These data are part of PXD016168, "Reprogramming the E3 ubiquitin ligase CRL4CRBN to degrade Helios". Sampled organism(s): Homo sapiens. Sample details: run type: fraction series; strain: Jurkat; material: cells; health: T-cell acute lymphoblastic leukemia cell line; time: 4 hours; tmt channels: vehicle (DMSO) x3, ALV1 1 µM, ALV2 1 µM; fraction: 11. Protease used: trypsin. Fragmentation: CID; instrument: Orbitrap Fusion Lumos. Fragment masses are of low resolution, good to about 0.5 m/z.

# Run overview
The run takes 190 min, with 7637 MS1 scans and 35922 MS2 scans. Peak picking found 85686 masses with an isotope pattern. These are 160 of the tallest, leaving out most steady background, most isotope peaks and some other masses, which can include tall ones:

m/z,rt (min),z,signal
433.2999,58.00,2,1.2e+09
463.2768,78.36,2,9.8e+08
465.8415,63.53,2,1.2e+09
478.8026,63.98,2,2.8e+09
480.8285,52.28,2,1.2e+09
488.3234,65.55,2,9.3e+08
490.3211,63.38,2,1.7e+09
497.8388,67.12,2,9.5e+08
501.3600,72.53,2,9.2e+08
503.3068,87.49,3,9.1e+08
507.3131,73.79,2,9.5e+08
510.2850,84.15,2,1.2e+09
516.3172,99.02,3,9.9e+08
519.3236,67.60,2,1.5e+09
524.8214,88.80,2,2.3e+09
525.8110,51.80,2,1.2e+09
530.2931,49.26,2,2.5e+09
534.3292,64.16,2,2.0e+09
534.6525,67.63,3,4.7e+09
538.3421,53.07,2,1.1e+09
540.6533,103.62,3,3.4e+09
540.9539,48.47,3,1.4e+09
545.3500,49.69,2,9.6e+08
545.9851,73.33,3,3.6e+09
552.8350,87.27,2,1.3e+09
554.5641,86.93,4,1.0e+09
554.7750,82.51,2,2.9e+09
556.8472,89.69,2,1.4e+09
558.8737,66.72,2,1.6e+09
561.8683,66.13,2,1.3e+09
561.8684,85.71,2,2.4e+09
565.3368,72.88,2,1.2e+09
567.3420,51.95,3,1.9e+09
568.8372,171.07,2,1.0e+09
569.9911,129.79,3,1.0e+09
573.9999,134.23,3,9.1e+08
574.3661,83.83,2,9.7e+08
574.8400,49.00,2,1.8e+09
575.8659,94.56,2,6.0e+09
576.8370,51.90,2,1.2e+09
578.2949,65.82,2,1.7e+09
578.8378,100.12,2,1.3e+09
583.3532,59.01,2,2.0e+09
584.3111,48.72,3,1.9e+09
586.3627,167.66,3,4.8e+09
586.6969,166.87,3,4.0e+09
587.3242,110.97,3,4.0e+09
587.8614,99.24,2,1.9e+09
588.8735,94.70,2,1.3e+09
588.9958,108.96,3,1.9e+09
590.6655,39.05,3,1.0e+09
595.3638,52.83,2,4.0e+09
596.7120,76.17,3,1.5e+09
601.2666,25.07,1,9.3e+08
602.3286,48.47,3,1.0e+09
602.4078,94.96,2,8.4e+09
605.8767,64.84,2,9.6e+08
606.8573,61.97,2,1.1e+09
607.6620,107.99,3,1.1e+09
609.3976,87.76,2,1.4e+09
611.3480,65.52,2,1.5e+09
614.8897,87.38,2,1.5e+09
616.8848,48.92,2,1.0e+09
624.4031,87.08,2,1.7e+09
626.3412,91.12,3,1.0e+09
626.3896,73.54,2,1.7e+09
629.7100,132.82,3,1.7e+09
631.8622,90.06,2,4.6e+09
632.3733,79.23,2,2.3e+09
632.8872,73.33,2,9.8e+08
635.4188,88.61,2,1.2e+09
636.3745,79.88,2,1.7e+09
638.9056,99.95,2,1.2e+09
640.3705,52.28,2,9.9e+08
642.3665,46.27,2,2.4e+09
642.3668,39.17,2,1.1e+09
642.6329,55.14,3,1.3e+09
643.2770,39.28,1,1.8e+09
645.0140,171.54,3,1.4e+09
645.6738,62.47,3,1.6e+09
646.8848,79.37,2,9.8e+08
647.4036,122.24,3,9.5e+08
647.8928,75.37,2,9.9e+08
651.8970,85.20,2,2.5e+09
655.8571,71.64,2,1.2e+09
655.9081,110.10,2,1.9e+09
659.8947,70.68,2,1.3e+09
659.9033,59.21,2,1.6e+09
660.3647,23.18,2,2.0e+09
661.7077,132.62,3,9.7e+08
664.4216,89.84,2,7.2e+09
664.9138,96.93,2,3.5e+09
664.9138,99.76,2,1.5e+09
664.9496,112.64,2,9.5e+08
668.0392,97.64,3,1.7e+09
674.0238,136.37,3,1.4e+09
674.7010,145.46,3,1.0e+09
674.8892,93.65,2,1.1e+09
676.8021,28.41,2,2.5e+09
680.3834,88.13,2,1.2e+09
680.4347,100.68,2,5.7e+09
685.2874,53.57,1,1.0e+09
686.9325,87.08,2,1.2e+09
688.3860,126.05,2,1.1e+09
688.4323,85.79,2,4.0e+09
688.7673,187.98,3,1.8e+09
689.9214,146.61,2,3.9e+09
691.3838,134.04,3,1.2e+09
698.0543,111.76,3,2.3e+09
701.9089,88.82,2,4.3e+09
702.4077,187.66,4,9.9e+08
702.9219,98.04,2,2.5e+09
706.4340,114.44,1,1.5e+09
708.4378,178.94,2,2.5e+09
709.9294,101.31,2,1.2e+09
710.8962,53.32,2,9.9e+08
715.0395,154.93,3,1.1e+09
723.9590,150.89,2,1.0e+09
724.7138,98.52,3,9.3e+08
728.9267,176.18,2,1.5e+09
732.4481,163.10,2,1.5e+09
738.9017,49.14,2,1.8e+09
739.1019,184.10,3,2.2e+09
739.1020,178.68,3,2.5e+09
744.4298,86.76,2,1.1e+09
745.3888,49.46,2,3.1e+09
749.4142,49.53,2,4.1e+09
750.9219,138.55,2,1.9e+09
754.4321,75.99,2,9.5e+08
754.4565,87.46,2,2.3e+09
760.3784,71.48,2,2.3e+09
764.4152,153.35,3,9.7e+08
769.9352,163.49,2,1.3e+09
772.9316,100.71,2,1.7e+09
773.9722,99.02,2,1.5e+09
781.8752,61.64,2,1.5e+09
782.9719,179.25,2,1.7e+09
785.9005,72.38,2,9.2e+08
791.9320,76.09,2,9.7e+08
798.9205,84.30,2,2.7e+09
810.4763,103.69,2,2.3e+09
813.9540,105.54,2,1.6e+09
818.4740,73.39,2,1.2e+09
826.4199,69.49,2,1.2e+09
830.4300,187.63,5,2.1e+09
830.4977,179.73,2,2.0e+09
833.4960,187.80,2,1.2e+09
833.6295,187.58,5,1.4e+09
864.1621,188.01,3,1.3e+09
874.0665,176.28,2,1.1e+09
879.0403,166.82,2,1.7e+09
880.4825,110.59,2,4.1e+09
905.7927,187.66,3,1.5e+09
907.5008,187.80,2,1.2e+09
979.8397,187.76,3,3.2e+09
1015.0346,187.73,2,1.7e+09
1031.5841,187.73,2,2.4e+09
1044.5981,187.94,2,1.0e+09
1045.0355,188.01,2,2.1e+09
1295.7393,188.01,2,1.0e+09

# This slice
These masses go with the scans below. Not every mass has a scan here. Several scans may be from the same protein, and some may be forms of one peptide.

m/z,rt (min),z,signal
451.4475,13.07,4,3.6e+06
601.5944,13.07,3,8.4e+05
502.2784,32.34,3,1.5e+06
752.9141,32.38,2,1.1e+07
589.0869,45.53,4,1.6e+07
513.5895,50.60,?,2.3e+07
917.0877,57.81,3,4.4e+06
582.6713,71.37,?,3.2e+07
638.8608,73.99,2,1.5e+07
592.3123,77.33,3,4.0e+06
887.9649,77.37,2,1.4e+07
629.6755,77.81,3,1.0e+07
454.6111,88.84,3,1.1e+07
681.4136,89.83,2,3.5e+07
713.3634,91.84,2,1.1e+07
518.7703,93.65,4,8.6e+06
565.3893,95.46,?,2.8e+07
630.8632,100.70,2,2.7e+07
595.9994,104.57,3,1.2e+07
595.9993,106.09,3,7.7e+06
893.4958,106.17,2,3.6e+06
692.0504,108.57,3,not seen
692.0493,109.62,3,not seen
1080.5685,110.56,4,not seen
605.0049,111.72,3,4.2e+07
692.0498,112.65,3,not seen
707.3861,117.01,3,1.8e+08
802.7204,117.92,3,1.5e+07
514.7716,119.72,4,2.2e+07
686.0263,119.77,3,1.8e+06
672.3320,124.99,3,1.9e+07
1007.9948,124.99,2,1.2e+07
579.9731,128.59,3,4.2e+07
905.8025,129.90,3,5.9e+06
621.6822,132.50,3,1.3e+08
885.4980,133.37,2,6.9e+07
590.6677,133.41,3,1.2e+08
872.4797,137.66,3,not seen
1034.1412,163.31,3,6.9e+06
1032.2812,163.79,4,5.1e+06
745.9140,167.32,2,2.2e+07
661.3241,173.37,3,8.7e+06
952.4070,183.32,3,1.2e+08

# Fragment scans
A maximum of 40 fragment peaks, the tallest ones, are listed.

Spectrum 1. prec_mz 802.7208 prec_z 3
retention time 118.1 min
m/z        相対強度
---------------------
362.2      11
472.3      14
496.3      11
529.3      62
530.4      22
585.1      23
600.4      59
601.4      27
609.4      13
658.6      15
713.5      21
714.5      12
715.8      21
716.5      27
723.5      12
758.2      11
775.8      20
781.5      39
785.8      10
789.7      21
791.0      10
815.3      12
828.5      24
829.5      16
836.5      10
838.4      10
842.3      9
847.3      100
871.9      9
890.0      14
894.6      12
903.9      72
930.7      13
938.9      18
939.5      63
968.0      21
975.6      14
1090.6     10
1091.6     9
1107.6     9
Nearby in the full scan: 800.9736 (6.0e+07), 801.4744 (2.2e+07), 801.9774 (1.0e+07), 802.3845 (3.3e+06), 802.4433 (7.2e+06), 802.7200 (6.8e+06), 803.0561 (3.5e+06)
Candidate: [TMT6plex]-EHINLGC[Carbamidomethyl]DM[Oxidation]DFDIAGPSIR via the M+1 peak
Conf.: strong
From: Non-selective voltage-gated ion channel VDAC1 (VDAC1, P21796)
Fragment annotation:
- y4, 472.3
- y5, 529.3
- y6, 600.4
- y7, 713.5
- y8, 828.5
- y9, 975.6
- y10, 1090.6
- b2, 496.3
- b3, 609.4
- b4, 723.5
- b4^2, 362.2
- b5, 836.5
- b8^2, 585.1
- b9^2, 658.6
- b10^2, 715.8
- b11^2, 789.7
- b12^2, 847.3
- b13^2, 903.9
- b14^2, 938.9
- y16-H2O^2, 890.0
- b13-H2O^2, 894.6
- y5 M+1, 530.4
- y6 M+1, 601.4
- y7 M+1, 714.5
- y8 M+1, 829.5

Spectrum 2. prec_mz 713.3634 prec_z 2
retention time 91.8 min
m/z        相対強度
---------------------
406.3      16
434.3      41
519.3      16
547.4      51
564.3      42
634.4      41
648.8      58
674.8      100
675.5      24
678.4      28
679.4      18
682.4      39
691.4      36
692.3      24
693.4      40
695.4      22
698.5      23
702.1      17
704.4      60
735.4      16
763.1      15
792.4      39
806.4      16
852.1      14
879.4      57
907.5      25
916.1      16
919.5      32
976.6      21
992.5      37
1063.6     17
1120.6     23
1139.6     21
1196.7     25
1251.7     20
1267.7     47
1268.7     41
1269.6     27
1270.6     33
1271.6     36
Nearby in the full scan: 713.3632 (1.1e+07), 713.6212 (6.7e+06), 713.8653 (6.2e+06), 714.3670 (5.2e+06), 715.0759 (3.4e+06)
Candidate: [TMT6plex]-GFLSGPMGSGMR
Conf.: very strong
From: Myelin expression factor 2 (MYEF2, Q9P2K5)
Fragment annotation:
- y7, 735.4
- y8, 792.4
- y9, 879.4
- y10, 992.5
- y11, 1139.6
- b2, 434.3
- b3, 547.4
- b4, 634.4
- b5, 691.4
- b7, 919.5
- b8, 976.6
- b9, 1063.6
- b10, 1120.6
- b11, 1251.7
- a2, 406.3
- a3, 519.3
- parent-H2O^2, 704.4

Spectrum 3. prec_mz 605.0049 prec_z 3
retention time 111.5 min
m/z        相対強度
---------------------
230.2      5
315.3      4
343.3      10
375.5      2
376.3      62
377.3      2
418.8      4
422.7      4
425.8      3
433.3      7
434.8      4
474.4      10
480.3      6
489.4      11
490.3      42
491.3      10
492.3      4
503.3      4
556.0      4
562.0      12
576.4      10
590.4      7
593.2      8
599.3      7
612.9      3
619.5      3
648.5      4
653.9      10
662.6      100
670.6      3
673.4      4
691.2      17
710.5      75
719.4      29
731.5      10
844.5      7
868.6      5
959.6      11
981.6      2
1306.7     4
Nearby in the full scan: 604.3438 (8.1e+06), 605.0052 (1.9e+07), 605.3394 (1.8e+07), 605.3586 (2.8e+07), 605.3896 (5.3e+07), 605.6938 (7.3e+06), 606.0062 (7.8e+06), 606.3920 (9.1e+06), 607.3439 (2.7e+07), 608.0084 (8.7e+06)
Candidate: [TMT6plex]-TTAVEIDYDSLK[TMT6plex]
Conf.: very strong
From: FYN-binding protein 1 (FYB1, O15117)
Fragment annotation:
- y1, 376.3
- y2, 489.4
- y3, 576.4
- b3, 503.3
- b5, 731.5
- b6, 844.5
- b6^2, 422.7
- b7, 959.6
- b7^2, 480.3
- b8^2, 562.0
- b9^2, 619.5
- b10^2, 662.6
- b11^2, 719.4
- y4-H2O, 673.4
- b10-H2O, 1306.7
- b10-H2O^2, 653.9
- b11-H2O^2, 710.5
- y10^2 or y4, 691.2
- y1 M+1, 377.3

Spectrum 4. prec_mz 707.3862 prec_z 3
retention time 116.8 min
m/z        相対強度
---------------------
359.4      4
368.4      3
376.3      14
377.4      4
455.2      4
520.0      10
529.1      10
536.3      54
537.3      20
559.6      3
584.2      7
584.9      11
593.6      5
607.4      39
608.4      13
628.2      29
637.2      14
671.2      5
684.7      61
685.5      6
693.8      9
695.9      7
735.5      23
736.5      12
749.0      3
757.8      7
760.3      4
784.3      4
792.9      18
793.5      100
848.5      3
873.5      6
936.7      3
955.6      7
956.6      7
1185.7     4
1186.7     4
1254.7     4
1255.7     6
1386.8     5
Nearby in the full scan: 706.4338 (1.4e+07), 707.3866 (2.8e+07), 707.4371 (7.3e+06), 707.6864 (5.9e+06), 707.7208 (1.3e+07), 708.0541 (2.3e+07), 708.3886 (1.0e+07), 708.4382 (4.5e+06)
Candidate: [TMT6plex]-VNQIGS[Formyl]VTESLQAC[Carbamidomethyl]K[TMT6plex]
Conf.: weak
Close rivals: [TMT6plex]-VNQIGS[Formyl]VTESIQAC[Carbamidomethyl]K[TMT6plex], very weak
Mass alone cannot separate the I and L versions.
From: Alpha-enolase (ENO1, P06733) (or a close relative)
Fragment annotation under the best match:
- y1, 376.3
- y2, 536.3
- y3, 607.4
- y4, 735.5
- y4^2, 368.4
- y5, 848.5
- b7, 955.6
- b8^2, 529.1
- b9, 1185.7
- b9^2, 593.6
- b10^2, 637.2
- b11^2, 693.8
- b13^2, 792.9
- b8-H2O^2, 520.0
- b10-H2O, 1254.7
- b10-NH3, 1255.7
- b10-H2O^2, 628.2
- b11-H2O^2, 684.7
- y1 M+1, 377.4
- y2 M+1, 537.3
- y3 M+1, 608.4
- y4 M+1, 736.5
- b9 M+1, 1186.7

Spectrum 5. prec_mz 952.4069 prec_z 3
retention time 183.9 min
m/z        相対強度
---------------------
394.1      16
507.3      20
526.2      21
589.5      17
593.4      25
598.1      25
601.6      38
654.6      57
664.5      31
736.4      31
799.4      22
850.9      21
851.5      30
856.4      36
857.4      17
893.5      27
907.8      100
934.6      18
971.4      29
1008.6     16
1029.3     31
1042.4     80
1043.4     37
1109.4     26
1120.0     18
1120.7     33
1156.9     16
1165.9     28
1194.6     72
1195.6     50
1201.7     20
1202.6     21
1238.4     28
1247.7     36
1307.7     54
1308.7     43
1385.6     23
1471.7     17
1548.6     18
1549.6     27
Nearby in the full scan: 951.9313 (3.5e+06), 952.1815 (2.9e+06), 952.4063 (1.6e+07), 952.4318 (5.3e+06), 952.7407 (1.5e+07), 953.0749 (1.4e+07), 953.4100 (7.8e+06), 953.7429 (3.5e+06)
Candidate: [TMT6plex]-SYLADNDGEIYDDIADGC[Carbamidomethyl]IYDND
Conf.: very strong
From: FYN-binding protein 1 (FYB1, O15117)
Fragment annotation:
- y4, 526.2
- y6, 799.4
- y7, 856.4
- y8, 971.4
- y9, 1042.4
- y12, 1385.6
- y13, 1548.6
- b3, 593.4
- b4, 664.5
- b6, 893.5
- b7, 1008.6
- b9, 1194.6
- b9^2, 598.1
- b10, 1307.7
- b10^2, 654.6
- b13^2, 850.9
- b14^2, 907.8
- b17^2, 1029.3
- b18^2, 1109.4
- b19^2, 1165.9
- b19-H2O^2, 1156.9
- b20-H2O^2, 1238.4
- y7 M+1, 857.4
- y9 M+1, 1043.4
- b9 M+1, 1195.6
- b10 M+1, 1308.7

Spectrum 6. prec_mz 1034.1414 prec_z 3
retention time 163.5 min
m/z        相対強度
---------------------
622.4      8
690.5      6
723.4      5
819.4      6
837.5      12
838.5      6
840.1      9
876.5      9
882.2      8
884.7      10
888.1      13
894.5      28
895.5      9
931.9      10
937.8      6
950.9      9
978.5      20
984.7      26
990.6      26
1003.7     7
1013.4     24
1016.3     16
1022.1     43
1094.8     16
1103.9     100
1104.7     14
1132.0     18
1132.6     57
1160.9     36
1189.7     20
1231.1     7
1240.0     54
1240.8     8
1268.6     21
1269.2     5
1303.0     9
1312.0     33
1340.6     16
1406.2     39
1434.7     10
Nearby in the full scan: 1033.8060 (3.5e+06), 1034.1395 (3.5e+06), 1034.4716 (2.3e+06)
Candidate: not identified

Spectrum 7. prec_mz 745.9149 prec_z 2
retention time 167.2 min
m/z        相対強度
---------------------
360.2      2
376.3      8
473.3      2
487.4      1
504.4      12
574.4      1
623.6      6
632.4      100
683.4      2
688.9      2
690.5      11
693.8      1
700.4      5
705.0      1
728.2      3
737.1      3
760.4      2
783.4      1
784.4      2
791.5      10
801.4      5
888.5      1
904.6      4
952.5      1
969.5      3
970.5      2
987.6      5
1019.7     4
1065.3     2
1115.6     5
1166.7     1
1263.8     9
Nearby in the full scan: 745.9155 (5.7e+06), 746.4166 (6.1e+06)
Candidate: NLPFDLTWQK[TMT6plex]
Conf.: very strong
From: Myelin expression factor 2 (MYEF2, Q9P2K5)
Fragment annotation:
- y1, 376.3
- y2, 504.4
- y3, 690.5
- y4, 791.5
- y5, 904.6
- y6, 1019.7
- y8, 1263.8
- y8^2, 632.4
- y9^2, 688.9
- b6, 700.4
- b7, 801.4
- b8, 987.6
- b9, 1115.6
- y8-H2O^2, 623.6
- b6-NH3, 683.4
- b7-NH3, 784.4
- b8-H2O, 969.5
- parent-H2O^2, 737.1

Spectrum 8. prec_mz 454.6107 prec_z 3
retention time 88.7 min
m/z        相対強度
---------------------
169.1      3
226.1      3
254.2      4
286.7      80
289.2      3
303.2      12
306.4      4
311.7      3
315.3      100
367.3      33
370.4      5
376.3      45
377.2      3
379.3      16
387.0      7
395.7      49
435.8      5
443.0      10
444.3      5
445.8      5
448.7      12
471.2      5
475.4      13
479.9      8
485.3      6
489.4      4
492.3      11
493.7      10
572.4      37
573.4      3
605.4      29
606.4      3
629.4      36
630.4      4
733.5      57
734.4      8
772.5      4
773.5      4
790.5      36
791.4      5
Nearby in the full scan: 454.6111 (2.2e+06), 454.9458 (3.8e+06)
Candidate: [TMT6plex]-DFLQGPVK[TMT6plex]
Conf.: very strong
From: tRNA (guanine(37)-N(1))-methyltransferase (TRMT5, Q32P41)
Fragment annotation:
- y1, 376.3
- y2, 475.4
- y3, 572.4
- y3^2, 286.7
- y4, 629.4
- y4^2, 315.3
- y5^2, 379.3
- b2, 492.3
- b3, 605.4
- b3^2, 303.2
- b4, 733.5
- b4^2, 367.3
- b5, 790.5
- b5^2, 395.7
- b6^2, 444.3
- b7^2, 493.7
- b5-H2O, 772.5
- parent-H2O^3, 448.7
- y1 M+1, 377.2
- y3 M+1, 573.4
- b3 M+1, 606.4
- y4 M+1, 630.4
- b4 M+1, 734.4
- b5 M+1, 791.4

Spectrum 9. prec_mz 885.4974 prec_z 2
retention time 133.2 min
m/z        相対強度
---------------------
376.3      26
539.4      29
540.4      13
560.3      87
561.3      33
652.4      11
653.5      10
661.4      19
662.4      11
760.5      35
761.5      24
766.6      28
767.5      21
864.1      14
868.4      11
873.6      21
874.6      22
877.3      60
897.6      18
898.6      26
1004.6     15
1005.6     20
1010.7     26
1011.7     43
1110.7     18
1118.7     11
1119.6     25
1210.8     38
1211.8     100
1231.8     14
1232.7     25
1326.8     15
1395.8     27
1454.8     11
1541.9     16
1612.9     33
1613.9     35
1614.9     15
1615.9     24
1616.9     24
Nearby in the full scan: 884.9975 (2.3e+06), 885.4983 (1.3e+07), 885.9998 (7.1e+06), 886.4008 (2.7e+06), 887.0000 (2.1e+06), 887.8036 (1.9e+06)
Candidate: [TMT6plex]-SQDTVLMNLYK[TMT6plex]
Conf.: very strong
From: Pre-rRNA-processing protein TSR1 homolog (TSR1, Q2NL82)
Fragment annotation:
- y1, 376.3
- y2, 539.4
- y3, 652.4
- y4, 766.6
- y5, 897.6
- y6, 1010.7
- y8, 1210.8
- b3, 560.3
- b4, 661.4
- b5, 760.5
- b6, 873.6
- b7, 1004.6
- b8, 1118.7
- b9, 1231.8
- y2 M+1, 540.4
- b3 M+1, 561.3

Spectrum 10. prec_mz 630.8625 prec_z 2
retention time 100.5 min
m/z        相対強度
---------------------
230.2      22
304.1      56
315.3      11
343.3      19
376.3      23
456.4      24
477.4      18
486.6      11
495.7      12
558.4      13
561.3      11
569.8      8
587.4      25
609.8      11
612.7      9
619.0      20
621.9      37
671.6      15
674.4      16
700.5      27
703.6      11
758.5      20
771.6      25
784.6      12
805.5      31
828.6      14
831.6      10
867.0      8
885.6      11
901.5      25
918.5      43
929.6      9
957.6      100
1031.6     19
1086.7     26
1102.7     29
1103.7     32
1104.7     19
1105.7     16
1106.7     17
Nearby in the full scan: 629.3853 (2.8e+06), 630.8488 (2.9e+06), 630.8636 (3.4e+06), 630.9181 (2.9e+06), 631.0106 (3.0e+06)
Candidate: [TMT6plex]-LLMIAGEER
Conf.: very strong
From: Citron Rho-interacting kinase (CIT, O14578)
Fragment annotation:
- y2, 304.1
- y5, 561.3
- y6, 674.4
- y7, 805.5
- y8, 918.5
- b1, 343.3
- b2, 456.4
- b3, 587.4
- b4, 700.5
- b5, 771.6
- b6, 828.6
- b7, 957.6
- b8, 1086.7
- y8-NH3, 901.5
- a1, 315.3
- a7, 929.6
- parent-H2O^2, 621.9

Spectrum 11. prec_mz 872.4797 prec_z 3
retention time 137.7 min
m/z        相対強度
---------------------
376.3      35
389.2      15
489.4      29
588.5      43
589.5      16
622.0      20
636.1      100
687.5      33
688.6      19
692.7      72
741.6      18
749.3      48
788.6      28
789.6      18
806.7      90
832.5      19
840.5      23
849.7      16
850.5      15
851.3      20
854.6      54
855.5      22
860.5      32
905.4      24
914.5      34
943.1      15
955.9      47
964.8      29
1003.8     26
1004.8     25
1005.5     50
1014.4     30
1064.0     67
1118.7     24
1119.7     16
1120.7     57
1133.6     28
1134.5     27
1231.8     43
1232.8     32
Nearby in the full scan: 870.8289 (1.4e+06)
Candidate: [TMT6plex]-ELESEGC[Carbamidomethyl]VHILDSQTVVLK[TMT6plex] via the M+1 peak
Conf.: very strong
From: Kinesin-like protein KIF20B (KIF20B, Q96Q89)
Fragment annotation:
- y1, 376.3
- y2, 489.4
- y3, 588.5
- y4, 687.5
- y5, 788.6
- y7, 1003.8
- y8, 1118.7
- y9, 1231.8
- y11^2, 741.6
- b8, 1133.6
- b9^2, 636.1
- b10^2, 692.7
- b11^2, 749.3
- b12^2, 806.7
- b16^2, 1014.4
- b17^2, 1064.0
- y3 M+1, 589.5
- y4 M+1, 688.6
- y5 M+1, 789.6
- y8 M+1, 1119.7
- y9 M+1, 1232.8

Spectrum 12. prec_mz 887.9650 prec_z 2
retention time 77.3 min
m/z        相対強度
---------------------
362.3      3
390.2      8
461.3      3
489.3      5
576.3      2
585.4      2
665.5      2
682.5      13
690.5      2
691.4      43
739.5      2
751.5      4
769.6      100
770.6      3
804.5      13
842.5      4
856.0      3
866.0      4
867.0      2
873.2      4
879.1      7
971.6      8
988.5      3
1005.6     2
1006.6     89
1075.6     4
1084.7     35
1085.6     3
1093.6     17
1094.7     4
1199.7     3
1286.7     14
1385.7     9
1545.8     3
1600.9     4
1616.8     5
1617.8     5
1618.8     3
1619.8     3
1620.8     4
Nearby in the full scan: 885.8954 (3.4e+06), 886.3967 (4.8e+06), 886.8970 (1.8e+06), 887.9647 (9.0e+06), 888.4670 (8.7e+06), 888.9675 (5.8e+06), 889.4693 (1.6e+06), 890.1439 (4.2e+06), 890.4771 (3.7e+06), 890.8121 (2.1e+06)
Candidate: [TMT6plex]-C[Carbamidomethyl]VSDISDSPPTLVR
Conf.: very strong
From: BLOC-3 complex member HPS4 (HPS4, Q9NQG7)
Fragment annotation:
- y5, 585.4
- y6, 682.5
- y7, 769.6
- y9, 971.6
- y10, 1084.7
- y11, 1199.7
- y12, 1286.7
- y13, 1385.7
- b1, 390.2
- b2, 489.3
- b3, 576.3
- b4, 691.4
- b5, 804.5
- b7, 1006.6
- b8, 1093.6
- b13, 1600.9
- y6-NH3, 665.5
- y7-H2O, 751.5
- b7-H2O, 988.5
- b8-H2O, 1075.6
- a1, 362.3
- a2, 461.3
- parent-H2O^2, 879.1
- y7 M+1, 770.6
- y10 M+1, 1085.6
- b8 M+1, 1094.7

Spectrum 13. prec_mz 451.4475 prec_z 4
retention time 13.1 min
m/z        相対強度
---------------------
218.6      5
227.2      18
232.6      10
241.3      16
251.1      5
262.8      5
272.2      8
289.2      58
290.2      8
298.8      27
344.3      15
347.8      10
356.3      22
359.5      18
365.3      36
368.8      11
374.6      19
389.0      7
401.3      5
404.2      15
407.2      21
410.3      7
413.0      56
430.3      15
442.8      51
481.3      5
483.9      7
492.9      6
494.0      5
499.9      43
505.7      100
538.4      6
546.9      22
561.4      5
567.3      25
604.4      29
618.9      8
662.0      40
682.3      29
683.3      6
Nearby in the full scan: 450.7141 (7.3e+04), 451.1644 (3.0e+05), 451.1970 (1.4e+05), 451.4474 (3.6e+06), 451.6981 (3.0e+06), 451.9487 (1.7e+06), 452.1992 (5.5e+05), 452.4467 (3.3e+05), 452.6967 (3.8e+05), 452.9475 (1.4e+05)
Candidate: [TMT6plex]-NHDDWSHDYDNR
Conf.: very strong
From: RNA-binding protein 7 (RBM7, Q9Y580)
Fragment annotation:
- y2, 289.2
- y3, 404.2
- y4, 567.3
- y5, 682.3
- y6^2, 410.3
- y8^2, 546.9
- y8^3, 365.3
- y9^2, 604.4
- y10^2, 662.0
- b1, 344.3
- b2, 481.3
- b2^2, 241.3
- b3^2, 298.8
- b4^2, 356.3
- b6^2, 492.9
- b7^2, 561.4
- b8^2, 618.9
- b8^3, 413.0
- b10^3, 505.7
- y2-NH3, 272.2
- y6-H2O^2, 401.3
- b6-H2O^2, 483.9
- y5 M+1, 683.3

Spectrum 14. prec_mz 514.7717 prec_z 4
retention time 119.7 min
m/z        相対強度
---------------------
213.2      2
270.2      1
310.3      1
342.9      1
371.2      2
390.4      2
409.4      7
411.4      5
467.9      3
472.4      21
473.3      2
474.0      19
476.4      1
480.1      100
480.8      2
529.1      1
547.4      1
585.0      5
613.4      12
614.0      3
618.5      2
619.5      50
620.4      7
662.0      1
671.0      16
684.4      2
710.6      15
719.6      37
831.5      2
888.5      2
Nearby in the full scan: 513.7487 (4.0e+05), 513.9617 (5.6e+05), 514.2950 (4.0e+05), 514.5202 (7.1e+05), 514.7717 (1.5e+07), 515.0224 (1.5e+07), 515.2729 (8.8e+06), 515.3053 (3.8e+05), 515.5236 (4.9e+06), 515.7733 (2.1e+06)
Candidate: [TMT6plex]-ELFPDGFSIHHAGMLR
Conf.: very strong
From: Activating signal cointegrator 1 complex subunit 3 (ASCC3, Q8N3C0)
Fragment annotation:
- y7^2, 411.4
- y8^2, 467.9
- y10^2, 585.0
- y11^2, 613.4
- y11^3, 409.4
- y12^2, 671.0
- y13^2, 719.6
- y13^3, 480.1
- b2, 472.4
- b3, 619.5
- b5, 831.5
- b6, 888.5
- y13-H2O^2, 710.6
- y13-H2O^3, 474.0
- b2 M+1, 473.3
- b3 M+1, 620.4

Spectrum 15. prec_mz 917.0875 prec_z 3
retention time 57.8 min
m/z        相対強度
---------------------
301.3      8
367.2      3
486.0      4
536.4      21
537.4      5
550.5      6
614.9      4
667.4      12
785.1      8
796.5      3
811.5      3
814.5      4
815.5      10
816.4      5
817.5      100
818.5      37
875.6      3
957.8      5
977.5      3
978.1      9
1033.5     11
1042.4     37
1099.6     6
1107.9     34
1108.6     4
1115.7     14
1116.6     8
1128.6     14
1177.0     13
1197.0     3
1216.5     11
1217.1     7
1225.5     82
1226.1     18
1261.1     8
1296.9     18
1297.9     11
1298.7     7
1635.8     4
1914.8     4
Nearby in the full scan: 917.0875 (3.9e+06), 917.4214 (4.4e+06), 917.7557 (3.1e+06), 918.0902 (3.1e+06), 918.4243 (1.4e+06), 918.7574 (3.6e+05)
Candidate: [TMT6plex]-APPGDEGFDYNEEERYDC[Carbamidomethyl]K[TMT6plex]
Conf.: very strong
From: Isoform 2 of E3 ubiquitin-protein ligase Hakai (CBLL1, Q75N03-2)
Fragment annotation:
- y2, 536.4
- y4, 814.5
- y5^2, 486.0
- y6^2, 550.5
- y7^2, 614.9
- y11^2, 875.6
- y13^2, 977.5
- y14^2, 1042.4
- y17^2, 1177.0
- y17^3, 785.1
- y18^2, 1225.5
- b1, 301.3
- b5, 667.4
- b6, 796.5
- b9, 1115.7
- b17^2, 1107.9
- y18-NH3^2 or y18-H2O^2, 1216.5
- y2 M+1, 537.4
- b9 M+1, 1116.6

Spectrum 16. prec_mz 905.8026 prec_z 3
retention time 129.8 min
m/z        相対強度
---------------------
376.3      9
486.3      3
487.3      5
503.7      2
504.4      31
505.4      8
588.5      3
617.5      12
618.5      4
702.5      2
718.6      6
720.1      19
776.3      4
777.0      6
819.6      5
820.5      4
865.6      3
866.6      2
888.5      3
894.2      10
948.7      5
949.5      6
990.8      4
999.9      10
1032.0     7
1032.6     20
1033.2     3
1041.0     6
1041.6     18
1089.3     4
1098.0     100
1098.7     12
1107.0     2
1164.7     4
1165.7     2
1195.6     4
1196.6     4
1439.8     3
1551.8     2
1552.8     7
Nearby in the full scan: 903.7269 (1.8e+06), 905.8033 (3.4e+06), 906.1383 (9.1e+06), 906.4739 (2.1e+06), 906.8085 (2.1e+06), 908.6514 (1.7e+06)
Candidate: [TMT6plex]-ASTVNYC[Carbamidomethyl]GLNEISEETTIQK[TMT6plex]
Conf.: very strong
From: Centrosomal protein of 44 kDa (CEP44, Q9C0F1)
Fragment annotation:
- y1, 376.3
- y2, 504.4
- y3, 617.5
- y4, 718.6
- y5, 819.6
- y6, 948.7
- b4, 588.5
- b5, 702.5
- b6, 865.6
- b9, 1195.6
- b11^2, 720.1
- b12, 1551.8
- b16^2, 999.9
- y2-H2O, 486.3
- y2-NH3, 487.3
- b17-H2O^2, 1041.0
- b18-H2O^2, 1098.0
- y2 M+1, 505.4
- y3 M+1, 618.5
- b6 M+1, 866.6

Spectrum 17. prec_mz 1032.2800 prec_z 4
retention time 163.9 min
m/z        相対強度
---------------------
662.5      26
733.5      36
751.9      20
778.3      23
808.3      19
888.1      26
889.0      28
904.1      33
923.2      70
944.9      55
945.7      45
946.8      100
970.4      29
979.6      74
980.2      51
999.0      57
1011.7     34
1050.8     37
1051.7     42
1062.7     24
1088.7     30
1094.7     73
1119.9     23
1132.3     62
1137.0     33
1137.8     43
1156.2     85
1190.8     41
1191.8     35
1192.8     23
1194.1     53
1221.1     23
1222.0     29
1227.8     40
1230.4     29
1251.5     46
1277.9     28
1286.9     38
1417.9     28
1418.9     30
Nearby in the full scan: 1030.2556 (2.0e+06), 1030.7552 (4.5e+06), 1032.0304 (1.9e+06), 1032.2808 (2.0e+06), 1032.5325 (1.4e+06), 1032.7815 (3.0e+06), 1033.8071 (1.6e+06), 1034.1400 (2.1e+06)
Candidate: [TMT6plex]-EAGQ[Deamidated]RPVEEFELC[Carbamidomethyl]LPDGDVSIHGAVGASELANTAK[TMT6plex]
Conf.: weak
Close rivals: [TMT6plex]-EAGQRPVEEFELC[Carbamidomethyl]LPDGDVSIHGAVGASELANTAK[TMT6plex] via the M+1 peak, weak
The extra dalton could be deamidation or an isotope peak.
From: Citron Rho-interacting kinase (CIT, O14578)
Fragment annotation under the best match:
- y4, 662.5
- y5, 733.5
- y8, 1062.7
- y10, 1190.8
- y13, 1417.9
- y21^2, 1119.9
- b11^2, 751.9
- b12^2, 808.3
- b18^2, 1137.0
- b20^2, 1230.4
- b21^2, 1286.9
- b22^3, 904.1
- b24^3, 946.8
- b25^3, 979.6
- b20-H2O^2, 1221.1
- y10 M+1, 1191.8

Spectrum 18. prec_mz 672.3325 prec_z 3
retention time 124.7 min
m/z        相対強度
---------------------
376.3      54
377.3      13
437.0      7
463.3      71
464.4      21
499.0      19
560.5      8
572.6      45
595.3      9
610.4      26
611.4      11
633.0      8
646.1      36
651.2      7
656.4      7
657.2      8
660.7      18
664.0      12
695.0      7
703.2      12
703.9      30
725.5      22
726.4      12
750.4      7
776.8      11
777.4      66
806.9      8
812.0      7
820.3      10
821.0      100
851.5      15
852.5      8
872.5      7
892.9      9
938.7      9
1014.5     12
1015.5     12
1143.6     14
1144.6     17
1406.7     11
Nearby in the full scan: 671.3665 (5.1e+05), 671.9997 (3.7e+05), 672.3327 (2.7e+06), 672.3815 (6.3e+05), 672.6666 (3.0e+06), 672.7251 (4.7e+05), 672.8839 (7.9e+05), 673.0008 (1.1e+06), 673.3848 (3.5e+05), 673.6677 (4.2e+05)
Candidate: [TMT6plex]-ENNYTYEFDFSK[TMT6plex]
Conf.: very strong
From: tRNA (guanine(37)-N(1))-methyltransferase (TRMT5, Q32P41)
Fragment annotation:
- y1, 376.3
- y2, 463.3
- y3, 610.4
- y4, 725.5
- y5, 872.5
- y5^2, 437.0
- b4, 750.4
- b5, 851.5
- b6, 1014.5
- b7, 1143.6
- b7^2, 572.6
- b8^2, 646.1
- b9^2, 703.2
- b10^2, 776.8
- b6-H2O^2, 499.0
- y1 M+1, 377.3
- y2 M+1, 464.4
- y3 M+1, 611.4
- y4 M+1, 726.4
- b5 M+1, 852.5

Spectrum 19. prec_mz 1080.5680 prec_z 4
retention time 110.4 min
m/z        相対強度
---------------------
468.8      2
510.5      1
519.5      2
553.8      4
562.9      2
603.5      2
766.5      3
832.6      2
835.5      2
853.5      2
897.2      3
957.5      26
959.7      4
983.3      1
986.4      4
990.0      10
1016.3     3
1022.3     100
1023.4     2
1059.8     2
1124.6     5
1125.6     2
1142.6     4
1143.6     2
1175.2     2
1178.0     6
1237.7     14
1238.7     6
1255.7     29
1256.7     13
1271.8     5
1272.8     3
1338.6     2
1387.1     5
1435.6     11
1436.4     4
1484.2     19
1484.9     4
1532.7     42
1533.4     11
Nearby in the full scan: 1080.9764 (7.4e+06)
Candidate: [TMT6plex]-GQTSYSTTSLPPPPPSHPASQPPLPASHPSQPPVPSLPPR via the M+1 peak
Conf.: weak
Close rivals: [TMT6plex]-GQTSYSTTSLPPPPPSHPASQ[Deamidated]PPLPASHPSQPPVPSLPPR, very weak; [TMT6plex]-GQTSYSTTSLPPPPPSHPASQPPLPASHPSQ[Deamidated]PPVPSLPPR, very weak
The extra dalton could be deamidation or an isotope peak.
From: FYN-binding protein 1 (FYB1, O15117)
Fragment annotation under the best match:
- y9, 959.7
- y19^2, 986.4
- y23^2, 1178.0
- y27^2, 1387.1
- y28^2, 1435.6
- y28^3, 957.5
- y29^2, 1484.2
- y29^3, 990.0
- y30^2, 1532.7
- y30^3, 1022.3
- b5, 766.5
- b6, 853.5
- b9, 1142.6
- b10, 1255.7
- b9-H2O, 1124.6
- b9 M+1, 1143.6
- b10 M+1, 1256.7

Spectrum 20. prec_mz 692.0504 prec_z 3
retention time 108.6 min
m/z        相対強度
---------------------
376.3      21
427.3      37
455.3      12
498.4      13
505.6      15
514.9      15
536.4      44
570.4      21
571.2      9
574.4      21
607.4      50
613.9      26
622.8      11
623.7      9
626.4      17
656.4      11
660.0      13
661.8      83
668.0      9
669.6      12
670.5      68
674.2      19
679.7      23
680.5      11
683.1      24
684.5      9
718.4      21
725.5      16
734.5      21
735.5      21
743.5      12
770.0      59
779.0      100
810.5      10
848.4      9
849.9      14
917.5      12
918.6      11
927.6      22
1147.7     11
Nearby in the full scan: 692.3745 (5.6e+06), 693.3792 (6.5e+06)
Candidate: [TMT6plex]-VNQIGSVTE[Dehydrated]SLQAC[Carbamidomethyl]K[TMT6plex]
Conf.: very weak
Close rivals: [TMT6plex]-VNQIGSVT[Dehydrated]ESIQAC[Carbamidomethyl]K[TMT6plex], very weak; [TMT6plex]-VNQIGSVTE[Dehydrated]SIQAC[Carbamidomethyl]K[TMT6plex], very weak; [TMT6plex]-VNQIGSVTES[Dehydrated]IQAC[Carbamidomethyl]K[TMT6plex], very weak
From: Alpha-enolase (ENO1, P06733) (or a close relative)
Fragment annotation under the best match:
- y1, 376.3
- y2, 536.4
- y3, 607.4
- y4, 735.5
- y8, 1147.7
- y8^2, 574.4
- b4, 684.5
- b7, 927.6
- b9^2, 570.4
- b10^2, 613.9
- b11^2, 670.5
- b12^2, 734.5
- b13^2, 770.0
- b14^2, 849.9
- y4-NH3, 718.4
- y6-H2O, 917.5
- y12-H2O^2, 743.5
- b6-H2O, 810.5
- b12-H2O^2, 725.5
- b8^2 or y7-H2O^2, 514.9

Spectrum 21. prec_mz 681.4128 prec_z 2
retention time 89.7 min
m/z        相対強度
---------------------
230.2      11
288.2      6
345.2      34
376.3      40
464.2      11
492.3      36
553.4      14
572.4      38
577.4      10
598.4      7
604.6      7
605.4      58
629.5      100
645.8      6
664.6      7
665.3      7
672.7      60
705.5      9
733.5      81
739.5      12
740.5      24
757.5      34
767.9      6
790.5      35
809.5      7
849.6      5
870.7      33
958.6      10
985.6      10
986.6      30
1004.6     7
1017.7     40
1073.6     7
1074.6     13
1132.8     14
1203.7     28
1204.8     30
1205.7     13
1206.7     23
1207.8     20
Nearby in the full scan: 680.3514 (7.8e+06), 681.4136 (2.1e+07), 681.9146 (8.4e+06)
The same neutral mass as scan 8, at another charge. Shared peaks include scan 8's b2, b3, b4, b5, y1, y3 and y4.
Candidate: [TMT6plex]-DFLQGPVK[TMT6plex]
Conf.: very strong
From: tRNA (guanine(37)-N(1))-methyltransferase (TRMT5, Q32P41)
Fragment annotation:
- y1, 376.3
- y3, 572.4
- y4, 629.5
- y5, 757.5
- y6, 870.7
- y7, 1017.7
- b1, 345.2
- b2, 492.3
- b3, 605.4
- b4, 733.5
- b5, 790.5
- b7, 986.6
- y5-H2O, 739.5
- y5-NH3, 740.5
- a2, 464.2
- a3, 577.4
- a4, 705.5
- a7, 958.6
- parent-H2O^2, 672.7

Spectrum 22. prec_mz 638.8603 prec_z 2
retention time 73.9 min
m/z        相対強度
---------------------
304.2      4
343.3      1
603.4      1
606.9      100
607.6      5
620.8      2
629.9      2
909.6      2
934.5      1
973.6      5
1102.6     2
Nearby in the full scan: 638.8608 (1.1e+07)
Compared with scan 10, the neutral mass is about 16.00 Da heavier. Recurring here: that scan's b1 and y2. Moved by the same mass: that scan's b3 to 603.4, b7 to 973.6, b8 to 1102.6, y8 to 934.5.
Candidate: [TMT6plex]-LLM[Oxidation]IAGEER
Conf.: strong
From: Citron Rho-interacting kinase (CIT, O14578)
Fragment annotation:
- y2, 304.2
- y8, 934.5
- b1, 343.3
- b3, 603.4
- b7, 973.6
- b8, 1102.6
- parent-H2O^2, 629.9

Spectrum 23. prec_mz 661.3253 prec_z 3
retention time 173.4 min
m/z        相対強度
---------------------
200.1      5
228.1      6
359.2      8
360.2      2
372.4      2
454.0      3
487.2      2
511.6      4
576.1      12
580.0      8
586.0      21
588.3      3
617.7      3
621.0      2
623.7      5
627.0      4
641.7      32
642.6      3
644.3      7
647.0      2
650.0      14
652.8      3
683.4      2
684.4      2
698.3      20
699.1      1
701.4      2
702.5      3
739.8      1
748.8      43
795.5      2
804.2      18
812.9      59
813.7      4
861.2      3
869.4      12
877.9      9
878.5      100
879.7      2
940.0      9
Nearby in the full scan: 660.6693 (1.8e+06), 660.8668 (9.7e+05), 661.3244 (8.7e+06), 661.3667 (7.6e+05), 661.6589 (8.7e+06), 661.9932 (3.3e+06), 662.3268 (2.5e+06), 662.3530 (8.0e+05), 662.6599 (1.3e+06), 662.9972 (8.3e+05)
Candidate: NLMQTLMEDYETHK[TMT6plex]
Conf.: very strong
From: PALM2-AKAP2 fusion protein (PALM2AKAP2, Q9Y2D5)
Fragment annotation:
- y5^2, 454.0
- y6^2, 511.6
- y7^2, 576.1
- y8^2, 641.7
- y9^2, 698.3
- y10^2, 748.8
- y11^2, 812.9
- y12^2, 877.9
- y12^3, 586.0
- b2, 228.1
- b4, 487.2
- b5, 588.3
- b6, 701.4
- a2, 200.1
- b13^2 or y11-NH3^2, 804.2

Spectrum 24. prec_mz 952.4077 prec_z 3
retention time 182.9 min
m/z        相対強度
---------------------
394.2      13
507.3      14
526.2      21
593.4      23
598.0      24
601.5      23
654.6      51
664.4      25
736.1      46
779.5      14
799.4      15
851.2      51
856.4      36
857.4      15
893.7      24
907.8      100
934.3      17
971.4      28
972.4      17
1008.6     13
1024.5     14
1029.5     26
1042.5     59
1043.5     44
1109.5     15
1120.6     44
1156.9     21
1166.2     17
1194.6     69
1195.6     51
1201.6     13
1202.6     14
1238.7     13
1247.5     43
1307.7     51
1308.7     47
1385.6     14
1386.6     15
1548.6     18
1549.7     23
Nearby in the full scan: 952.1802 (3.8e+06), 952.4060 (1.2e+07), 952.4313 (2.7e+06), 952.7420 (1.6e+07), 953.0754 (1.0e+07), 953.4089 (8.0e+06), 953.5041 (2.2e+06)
The same precursor as scan 5. Recurring here: scan 5's b14^2, y4, y6, y7, y8, y9, y12 and y13.
Candidate: [TMT6plex]-SYLADNDGEIYDDIADGC[Carbamidomethyl]IYDND
Conf.: very strong
From: FYN-binding protein 1 (FYB1, O15117)
Fragment annotation:
- y4, 526.2
- y6, 799.4
- y7, 856.4
- y8, 971.4
- y9, 1042.5
- y12, 1385.6
- y13, 1548.6
- b3, 593.4
- b4, 664.4
- b5, 779.5
- b7, 1008.6
- b9, 1194.6
- b9^2, 598.0
- b10, 1307.7
- b10^2, 654.6
- b11^2, 736.1
- b13^2, 851.2
- b14^2, 907.8
- b20^2, 1247.5
- b19-H2O^2, 1156.9
- y7 M+1, 857.4
- y8 M+1, 972.4
- y9 M+1, 1043.5
- b9 M+1, 1195.6
- b10 M+1, 1308.7
- y12 M+1, 1386.6

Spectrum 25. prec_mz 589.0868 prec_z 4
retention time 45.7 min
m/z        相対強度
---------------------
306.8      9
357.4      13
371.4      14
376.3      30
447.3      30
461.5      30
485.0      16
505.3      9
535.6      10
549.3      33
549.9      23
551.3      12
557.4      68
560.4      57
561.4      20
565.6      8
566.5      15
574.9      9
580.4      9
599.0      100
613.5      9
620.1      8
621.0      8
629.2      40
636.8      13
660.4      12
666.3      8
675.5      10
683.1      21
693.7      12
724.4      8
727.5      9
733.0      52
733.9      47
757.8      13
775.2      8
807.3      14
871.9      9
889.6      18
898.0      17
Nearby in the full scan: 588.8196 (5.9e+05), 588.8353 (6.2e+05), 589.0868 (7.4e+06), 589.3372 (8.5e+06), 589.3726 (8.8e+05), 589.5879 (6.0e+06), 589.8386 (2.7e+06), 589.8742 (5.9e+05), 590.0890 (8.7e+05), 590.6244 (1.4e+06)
Candidate: [TMT6plex]-RPEEVQEQRPSLDLAK[TMT6plex]
Conf.: very strong
From: Protein FAM53B (FAM53B, Q14153)
Fragment annotation:
- y1, 376.3
- y2, 447.3
- y3, 560.4
- y4, 675.5
- y9^2, 629.2
- y10^2, 693.7
- y11^2, 757.8
- y12^2, 807.3
- y13^2, 871.9
- b3^2, 306.8
- b4^2, 371.4
- b6^2, 485.0
- b7^2, 549.3
- b8^2, 613.5
- b9^3, 461.5
- b13^3, 599.0
- b15^3, 660.4
- b4-NH3, 724.4
- y3 M+1, 561.4

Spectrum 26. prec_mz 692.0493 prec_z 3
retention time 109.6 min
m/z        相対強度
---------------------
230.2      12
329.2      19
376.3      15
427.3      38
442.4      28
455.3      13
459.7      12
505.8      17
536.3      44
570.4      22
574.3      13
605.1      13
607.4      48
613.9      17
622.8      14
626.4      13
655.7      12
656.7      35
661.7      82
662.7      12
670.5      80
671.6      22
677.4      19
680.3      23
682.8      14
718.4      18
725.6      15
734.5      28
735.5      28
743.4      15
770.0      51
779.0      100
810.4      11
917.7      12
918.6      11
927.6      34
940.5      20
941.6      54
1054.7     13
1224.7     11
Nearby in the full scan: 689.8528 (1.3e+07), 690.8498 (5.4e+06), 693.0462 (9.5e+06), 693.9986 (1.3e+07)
Candidate: [TMT6plex]-VNQIGSVT[Dehydrated]ESIQAC[Carbamidomethyl]K[TMT6plex]
Conf.: moderate
Close rivals: [TMT6plex]-VNQIGS[Dehydrated]VTESIQAC[Carbamidomethyl]K[TMT6plex], very weak; [TMT6plex]-VNQIGSVTE[Dehydrated]SIQAC[Carbamidomethyl]K[TMT6plex], very weak
The peaks do not settle the modification site.
From: Alpha-enolase (ENO1, P06733) (or a close relative), if the peptide is right
Fragment annotation under the best match:
- y1, 376.3
- y2, 536.3
- y3, 607.4
- y4, 735.5
- y8^2, 574.3
- b1, 329.2
- b7, 927.6
- b8^2, 505.8
- b9^2, 570.4
- b10^2, 613.9
- b11^2, 670.5
- b12^2, 734.5
- b13^2, 770.0
- y4-NH3, 718.4
- y12-H2O^2, 743.4
- b6-H2O, 810.4
- b7-H2O^2, 455.3
- b10-H2O^2, 605.1
- b11-H2O^2, 661.7
- b12-H2O^2, 725.6

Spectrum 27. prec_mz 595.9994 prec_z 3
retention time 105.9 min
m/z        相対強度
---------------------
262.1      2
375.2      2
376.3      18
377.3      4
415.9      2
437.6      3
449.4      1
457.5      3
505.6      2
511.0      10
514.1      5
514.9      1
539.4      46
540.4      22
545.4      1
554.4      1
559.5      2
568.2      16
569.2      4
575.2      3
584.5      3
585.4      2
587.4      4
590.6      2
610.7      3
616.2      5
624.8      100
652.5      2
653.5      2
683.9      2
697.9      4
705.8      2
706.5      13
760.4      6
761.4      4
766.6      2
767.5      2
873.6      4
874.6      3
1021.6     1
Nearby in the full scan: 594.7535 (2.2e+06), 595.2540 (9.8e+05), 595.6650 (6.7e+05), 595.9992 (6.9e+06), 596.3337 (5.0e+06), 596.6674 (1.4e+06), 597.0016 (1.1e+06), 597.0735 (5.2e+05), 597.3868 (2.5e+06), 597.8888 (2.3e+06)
Against scan 9, this peptide measures about 16.00 Da heavier. The peaks in common include that scan's b5, b6, y1 and y2.
Candidate: [TMT6plex]-SQDTVLM[Oxidation]NLYK[TMT6plex]
Conf.: very strong
From: Pre-rRNA-processing protein TSR1 homolog (TSR1, Q2NL82)
Fragment annotation:
- y1, 376.3
- y2, 539.4
- y5^2, 457.5
- y6^2, 514.1
- b5, 760.4
- b6, 873.6
- b6^2, 437.6
- b7^2, 511.0
- b8^2, 568.2
- b9^2, 624.8
- y1 M+1, 377.3
- y2 M+1, 540.4

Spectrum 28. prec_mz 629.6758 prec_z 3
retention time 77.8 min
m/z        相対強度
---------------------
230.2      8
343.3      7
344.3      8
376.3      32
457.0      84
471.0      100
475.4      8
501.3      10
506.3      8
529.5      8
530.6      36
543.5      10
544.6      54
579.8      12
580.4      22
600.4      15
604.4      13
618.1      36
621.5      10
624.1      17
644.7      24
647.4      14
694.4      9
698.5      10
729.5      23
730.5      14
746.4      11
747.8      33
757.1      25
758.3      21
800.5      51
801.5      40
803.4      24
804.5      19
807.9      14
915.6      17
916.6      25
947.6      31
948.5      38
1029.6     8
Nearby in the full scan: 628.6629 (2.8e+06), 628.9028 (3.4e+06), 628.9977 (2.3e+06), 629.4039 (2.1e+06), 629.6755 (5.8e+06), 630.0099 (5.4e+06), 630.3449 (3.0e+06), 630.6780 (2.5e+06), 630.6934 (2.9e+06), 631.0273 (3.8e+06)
Candidate: [TMT6plex]-SLVGC[Carbamidomethyl]GHFAEVQVVR
Conf.: very strong
From: Citron Rho-interacting kinase (CIT, O14578)
Fragment annotation:
- y4, 501.3
- y5, 600.4
- y6, 729.5
- y7, 800.5
- y8, 947.6
- b3, 529.5
- b5, 746.4
- b6, 803.4
- b7^2, 471.0
- b8^2, 544.6
- b9^2, 579.8
- b10^2, 644.7
- b12^2, 758.3
- parent-H2O^3, 624.1

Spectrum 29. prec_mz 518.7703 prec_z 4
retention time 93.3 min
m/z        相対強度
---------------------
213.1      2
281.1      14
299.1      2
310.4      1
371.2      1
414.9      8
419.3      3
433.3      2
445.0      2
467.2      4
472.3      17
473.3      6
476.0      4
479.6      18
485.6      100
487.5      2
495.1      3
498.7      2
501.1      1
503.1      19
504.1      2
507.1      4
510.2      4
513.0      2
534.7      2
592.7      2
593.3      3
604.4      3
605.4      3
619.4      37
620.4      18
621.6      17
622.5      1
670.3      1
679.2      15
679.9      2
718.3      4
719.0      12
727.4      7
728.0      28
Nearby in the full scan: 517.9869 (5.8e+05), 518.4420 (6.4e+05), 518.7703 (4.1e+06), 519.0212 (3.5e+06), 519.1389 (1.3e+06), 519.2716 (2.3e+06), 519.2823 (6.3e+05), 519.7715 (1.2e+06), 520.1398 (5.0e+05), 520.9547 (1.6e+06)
Compared with scan 14, this peptide measures about 15.99 Da heavier. Shared peaks include scan 14's b2 and b3. Moved by the same mass, divided by the ion's charge: that scan's y7^2 to 419.3, y8^2 to 476.0, y11^2 to 621.6, y11^3 to 414.9, y12^2 to 679.2.
Candidate: [TMT6plex]-ELFPDGFSIHHAGM[Oxidation]LR
Conf.: very strong
From: Activating signal cointegrator 1 complex subunit 3 (ASCC3, Q8N3C0)
Fragment annotation:
- y7^2, 419.3
- y8^2, 476.0
- y11^2, 621.6
- y11^3, 414.9
- y12^2, 679.2
- y13^2, 727.4
- y13^3, 485.6
- b2, 472.3
- b3, 619.4
- b2 M+1, 473.3
- b3 M+1, 620.4

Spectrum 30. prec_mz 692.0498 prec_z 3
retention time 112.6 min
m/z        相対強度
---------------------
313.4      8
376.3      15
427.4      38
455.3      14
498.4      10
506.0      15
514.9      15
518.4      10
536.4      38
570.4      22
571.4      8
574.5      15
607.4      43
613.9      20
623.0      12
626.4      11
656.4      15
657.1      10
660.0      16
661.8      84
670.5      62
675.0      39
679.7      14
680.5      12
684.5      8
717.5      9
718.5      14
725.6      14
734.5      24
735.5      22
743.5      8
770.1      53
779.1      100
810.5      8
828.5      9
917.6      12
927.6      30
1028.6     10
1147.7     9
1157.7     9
Candidate: [TMT6plex]-VNQIGSVTES[Dehydrated]LQAC[Carbamidomethyl]K[TMT6plex]
Conf.: weak
Close rivals: [TMT6plex]-VNQIGSVTES[Dehydrated]IQAC[Carbamidomethyl]K[TMT6plex], very weak; [TMT6plex]-VNQIGSVTE[Dehydrated]SIQAC[Carbamidomethyl]K[TMT6plex], very weak
From: Alpha-enolase (ENO1, P06733) (or a close relative)
Fragment annotation under the best match:
- y1, 376.3
- y2, 536.4
- y3, 607.4
- y4, 735.5
- y6, 917.6
- y8, 1147.7
- y8^2, 574.5
- b4, 684.5
- b6, 828.5
- b7, 927.6
- b8, 1028.6
- b9, 1157.7
- b10^2, 613.9
- b11^2, 670.5
- b12^2, 734.5
- b13^2, 770.1
- y2-H2O, 518.4
- y4-H2O, 717.5
- y4-NH3, 718.5
- y12-H2O^2, 743.5
- b6-H2O, 810.5
- b7-H2O^2, 455.3
- b8-H2O^2, 506.0
- b9-H2O^2, 570.4
- b12-H2O^2, 725.6
- b8^2 or y7-H2O^2, 514.9

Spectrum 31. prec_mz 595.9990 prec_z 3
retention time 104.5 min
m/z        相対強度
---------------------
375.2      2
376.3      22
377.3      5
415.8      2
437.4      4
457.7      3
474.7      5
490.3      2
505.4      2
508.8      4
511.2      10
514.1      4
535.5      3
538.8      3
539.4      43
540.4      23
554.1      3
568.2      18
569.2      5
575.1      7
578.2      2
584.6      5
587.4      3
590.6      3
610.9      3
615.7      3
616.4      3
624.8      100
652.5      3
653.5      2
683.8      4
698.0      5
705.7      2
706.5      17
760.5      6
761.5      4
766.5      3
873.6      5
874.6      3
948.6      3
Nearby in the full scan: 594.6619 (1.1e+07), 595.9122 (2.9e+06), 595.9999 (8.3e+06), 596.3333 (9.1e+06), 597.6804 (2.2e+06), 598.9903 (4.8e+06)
Same precursor as scan 27. Shared peaks include that scan's b5, b6, b7^2, b8^2, b9^2, y1, y2 and y6^2.
Candidate: [TMT6plex]-SQDTVLM[Oxidation]NLYK[TMT6plex]
Conf.: very strong
From: Pre-rRNA-processing protein TSR1 homolog (TSR1, Q2NL82)
Fragment annotation:
- y1, 376.3
- y2, 539.4
- y3, 652.5
- y4, 766.5
- y6^2, 514.1
- b5, 760.5
- b6, 873.6
- b7^2, 511.2
- b8^2, 568.2
- b9^2, 624.8
- y1 M+1, 377.3
- b6 M+1, 874.6

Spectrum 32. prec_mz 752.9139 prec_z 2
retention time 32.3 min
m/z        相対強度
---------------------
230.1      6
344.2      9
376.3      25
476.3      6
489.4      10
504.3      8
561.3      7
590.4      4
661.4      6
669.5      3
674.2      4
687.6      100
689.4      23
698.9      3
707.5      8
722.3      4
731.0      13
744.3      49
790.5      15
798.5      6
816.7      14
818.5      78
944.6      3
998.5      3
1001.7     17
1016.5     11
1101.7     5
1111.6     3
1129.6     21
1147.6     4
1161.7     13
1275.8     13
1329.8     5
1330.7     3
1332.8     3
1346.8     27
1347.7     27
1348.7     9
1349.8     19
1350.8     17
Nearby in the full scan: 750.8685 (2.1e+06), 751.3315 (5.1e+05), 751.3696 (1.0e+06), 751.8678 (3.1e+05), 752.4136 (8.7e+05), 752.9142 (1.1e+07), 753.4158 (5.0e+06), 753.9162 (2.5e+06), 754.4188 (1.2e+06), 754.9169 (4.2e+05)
Candidate: [TMT6plex]-NC[Carbamidomethyl]GQEPTLK[TMT6plex]
Conf.: very strong
From: SKA complex subunit 1 (SKA1, Q96BD8)
Fragment annotation:
- y1, 376.3
- y2, 489.4
- y3, 590.4
- y4, 687.6
- y5, 816.7
- y6, 944.6
- y7, 1001.7
- y8, 1161.7
- b1, 344.2
- b2, 504.3
- b3, 561.3
- b4, 689.4
- b5, 818.5
- b7, 1016.5
- b8, 1129.6
- y4-H2O, 669.5
- y5-H2O, 798.5
- b7-H2O, 998.5
- b8-H2O, 1111.6
- a2, 476.3
- a4, 661.4
- a5, 790.5
- a8, 1101.7
- parent-H2O^2, 744.3

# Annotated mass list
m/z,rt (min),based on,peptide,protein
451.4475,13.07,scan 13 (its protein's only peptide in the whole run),[TMT6plex]-NHDDWSHDYDNR,RBM7 (rests on one peptide)
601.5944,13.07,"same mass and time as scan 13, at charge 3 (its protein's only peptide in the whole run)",[TMT6plex]-NHDDWSHDYDNR,RBM7 (rests on one peptide)
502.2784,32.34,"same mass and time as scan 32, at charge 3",[TMT6plex]-NC[Carbamidomethyl]GQEPTLK[TMT6plex],SKA1
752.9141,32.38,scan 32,[TMT6plex]-NC[Carbamidomethyl]GQEPTLK[TMT6plex],SKA1
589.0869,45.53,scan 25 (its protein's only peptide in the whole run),[TMT6plex]-RPEEVQEQRPSLDLAK[TMT6plex],FAM53B (rests on one peptide)
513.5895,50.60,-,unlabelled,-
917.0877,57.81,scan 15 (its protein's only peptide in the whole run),[TMT6plex]-APPGDEGFDYNEEERYDC[Carbamidomethyl]K[TMT6plex],CBLL1 (rests on one peptide)
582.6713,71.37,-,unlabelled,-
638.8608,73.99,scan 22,[TMT6plex]-LLM[Oxidation]IAGEER,CIT
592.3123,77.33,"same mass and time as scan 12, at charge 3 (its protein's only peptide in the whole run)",[TMT6plex]-C[Carbamidomethyl]VSDISDSPPTLVR,HPS4 (rests on one peptide)
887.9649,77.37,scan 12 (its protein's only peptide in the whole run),[TMT6plex]-C[Carbamidomethyl]VSDISDSPPTLVR,HPS4 (rests on one peptide)
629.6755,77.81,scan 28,[TMT6plex]-SLVGC[Carbamidomethyl]GHFAEVQVVR,CIT
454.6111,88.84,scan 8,[TMT6plex]-DFLQGPVK[TMT6plex],TRMT5
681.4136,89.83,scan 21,[TMT6plex]-DFLQGPVK[TMT6plex],TRMT5
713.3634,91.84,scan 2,[TMT6plex]-GFLSGPMGSGMR,MYEF2
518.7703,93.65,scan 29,[TMT6plex]-ELFPDGFSIHHAGM[Oxidation]LR,ASCC3
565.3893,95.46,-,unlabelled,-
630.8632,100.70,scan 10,[TMT6plex]-LLMIAGEER,CIT
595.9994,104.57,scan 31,[TMT6plex]-SQDTVLM[Oxidation]NLYK[TMT6plex],TSR1
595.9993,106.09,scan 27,[TMT6plex]-SQDTVLM[Oxidation]NLYK[TMT6plex],TSR1
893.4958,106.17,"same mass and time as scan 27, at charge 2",[TMT6plex]-SQDTVLM[Oxidation]NLYK[TMT6plex],TSR1
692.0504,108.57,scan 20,[TMT6plex]-VNQIGSVTE[Dehydrated]SLQAC[Carbamidomethyl]K[TMT6plex] (site uncertain),ENO1 (or a close relative)
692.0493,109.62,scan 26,[TMT6plex]-VNQIGSVT[Dehydrated]ESIQAC[Carbamidomethyl]K[TMT6plex] (uncertain),"ENO1 (or a close relative), if the peptide is right"
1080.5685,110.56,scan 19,[TMT6plex]-GQTSYSTTSLPPPPPSHPASQPPLPASHPSQPPVPSLPPR via the M+1 peak (uncertain),FYB1
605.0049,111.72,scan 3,[TMT6plex]-TTAVEIDYDSLK[TMT6plex],FYB1
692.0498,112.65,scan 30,[TMT6plex]-VNQIGSVTES[Dehydrated]LQAC[Carbamidomethyl]K[TMT6plex] (site uncertain),ENO1 (or a close relative)
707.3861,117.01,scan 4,[TMT6plex]-VNQIGS[Formyl]VTESLQAC[Carbamidomethyl]K[TMT6plex] (I or L uncertain),ENO1 (or a close relative)
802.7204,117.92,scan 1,[TMT6plex]-EHINLGC[Carbamidomethyl]DM[Oxidation]DFDIAGPSIR via the M+1 peak,VDAC1
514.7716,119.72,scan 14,[TMT6plex]-ELFPDGFSIHHAGMLR,ASCC3
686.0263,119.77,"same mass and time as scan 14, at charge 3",[TMT6plex]-ELFPDGFSIHHAGMLR,ASCC3
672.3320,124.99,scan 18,[TMT6plex]-ENNYTYEFDFSK[TMT6plex],TRMT5
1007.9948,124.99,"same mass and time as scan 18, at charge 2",[TMT6plex]-ENNYTYEFDFSK[TMT6plex],TRMT5
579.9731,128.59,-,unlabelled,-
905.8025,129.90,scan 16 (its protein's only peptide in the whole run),[TMT6plex]-ASTVNYC[Carbamidomethyl]GLNEISEETTIQK[TMT6plex],CEP44 (rests on one peptide)
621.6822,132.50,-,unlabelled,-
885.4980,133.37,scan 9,[TMT6plex]-SQDTVLMNLYK[TMT6plex],TSR1
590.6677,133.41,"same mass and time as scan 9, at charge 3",[TMT6plex]-SQDTVLMNLYK[TMT6plex],TSR1
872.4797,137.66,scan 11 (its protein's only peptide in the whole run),[TMT6plex]-ELESEGC[Carbamidomethyl]VHILDSQTVVLK[TMT6plex] via the M+1 peak,KIF20B (rests on one peptide)
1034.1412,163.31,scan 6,unlabelled,-
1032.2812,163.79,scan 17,[TMT6plex]-EAGQ[Deamidated]RPVEEFELC[Carbamidomethyl]LPDGDVSIHGAVGASELANTAK[TMT6plex] (uncertain),CIT
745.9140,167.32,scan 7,NLPFDLTWQK[TMT6plex],MYEF2
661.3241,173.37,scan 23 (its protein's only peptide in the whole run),NLMQTLMEDYETHK[TMT6plex],PALM2AKAP2 (rests on one peptide)
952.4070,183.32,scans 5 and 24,[TMT6plex]-SYLADNDGEIYDDIADGC[Carbamidomethyl]IYDND,FYB1

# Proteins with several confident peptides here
- Scans 2 and 7: 2 peptides of Myelin expression factor 2 (MYEF2, Q9P2K5). These scans cover residues 504-515 and 529-538 of its 600 residues.
- Scans 3, 5, 19 and 24: 3 peptides of FYN-binding protein 1 (FYB1, O15117). These scans cover residues 383-422, 564-575 and 761-783 of its 783 residues.
- Scans 8, 18 and 21: 2 peptides of tRNA (guanine(37)-N(1))-methyltransferase (TRMT5, Q32P41). These scans cover residues 267-278 and 358-365 of its 509 residues.
- Scans 10, 17, 22 and 28: 3 peptides of Citron Rho-interacting kinase (CIT, O14578). These scans cover residues 101-115, 1484-1518 and 1644-1652 of its 2027 residues.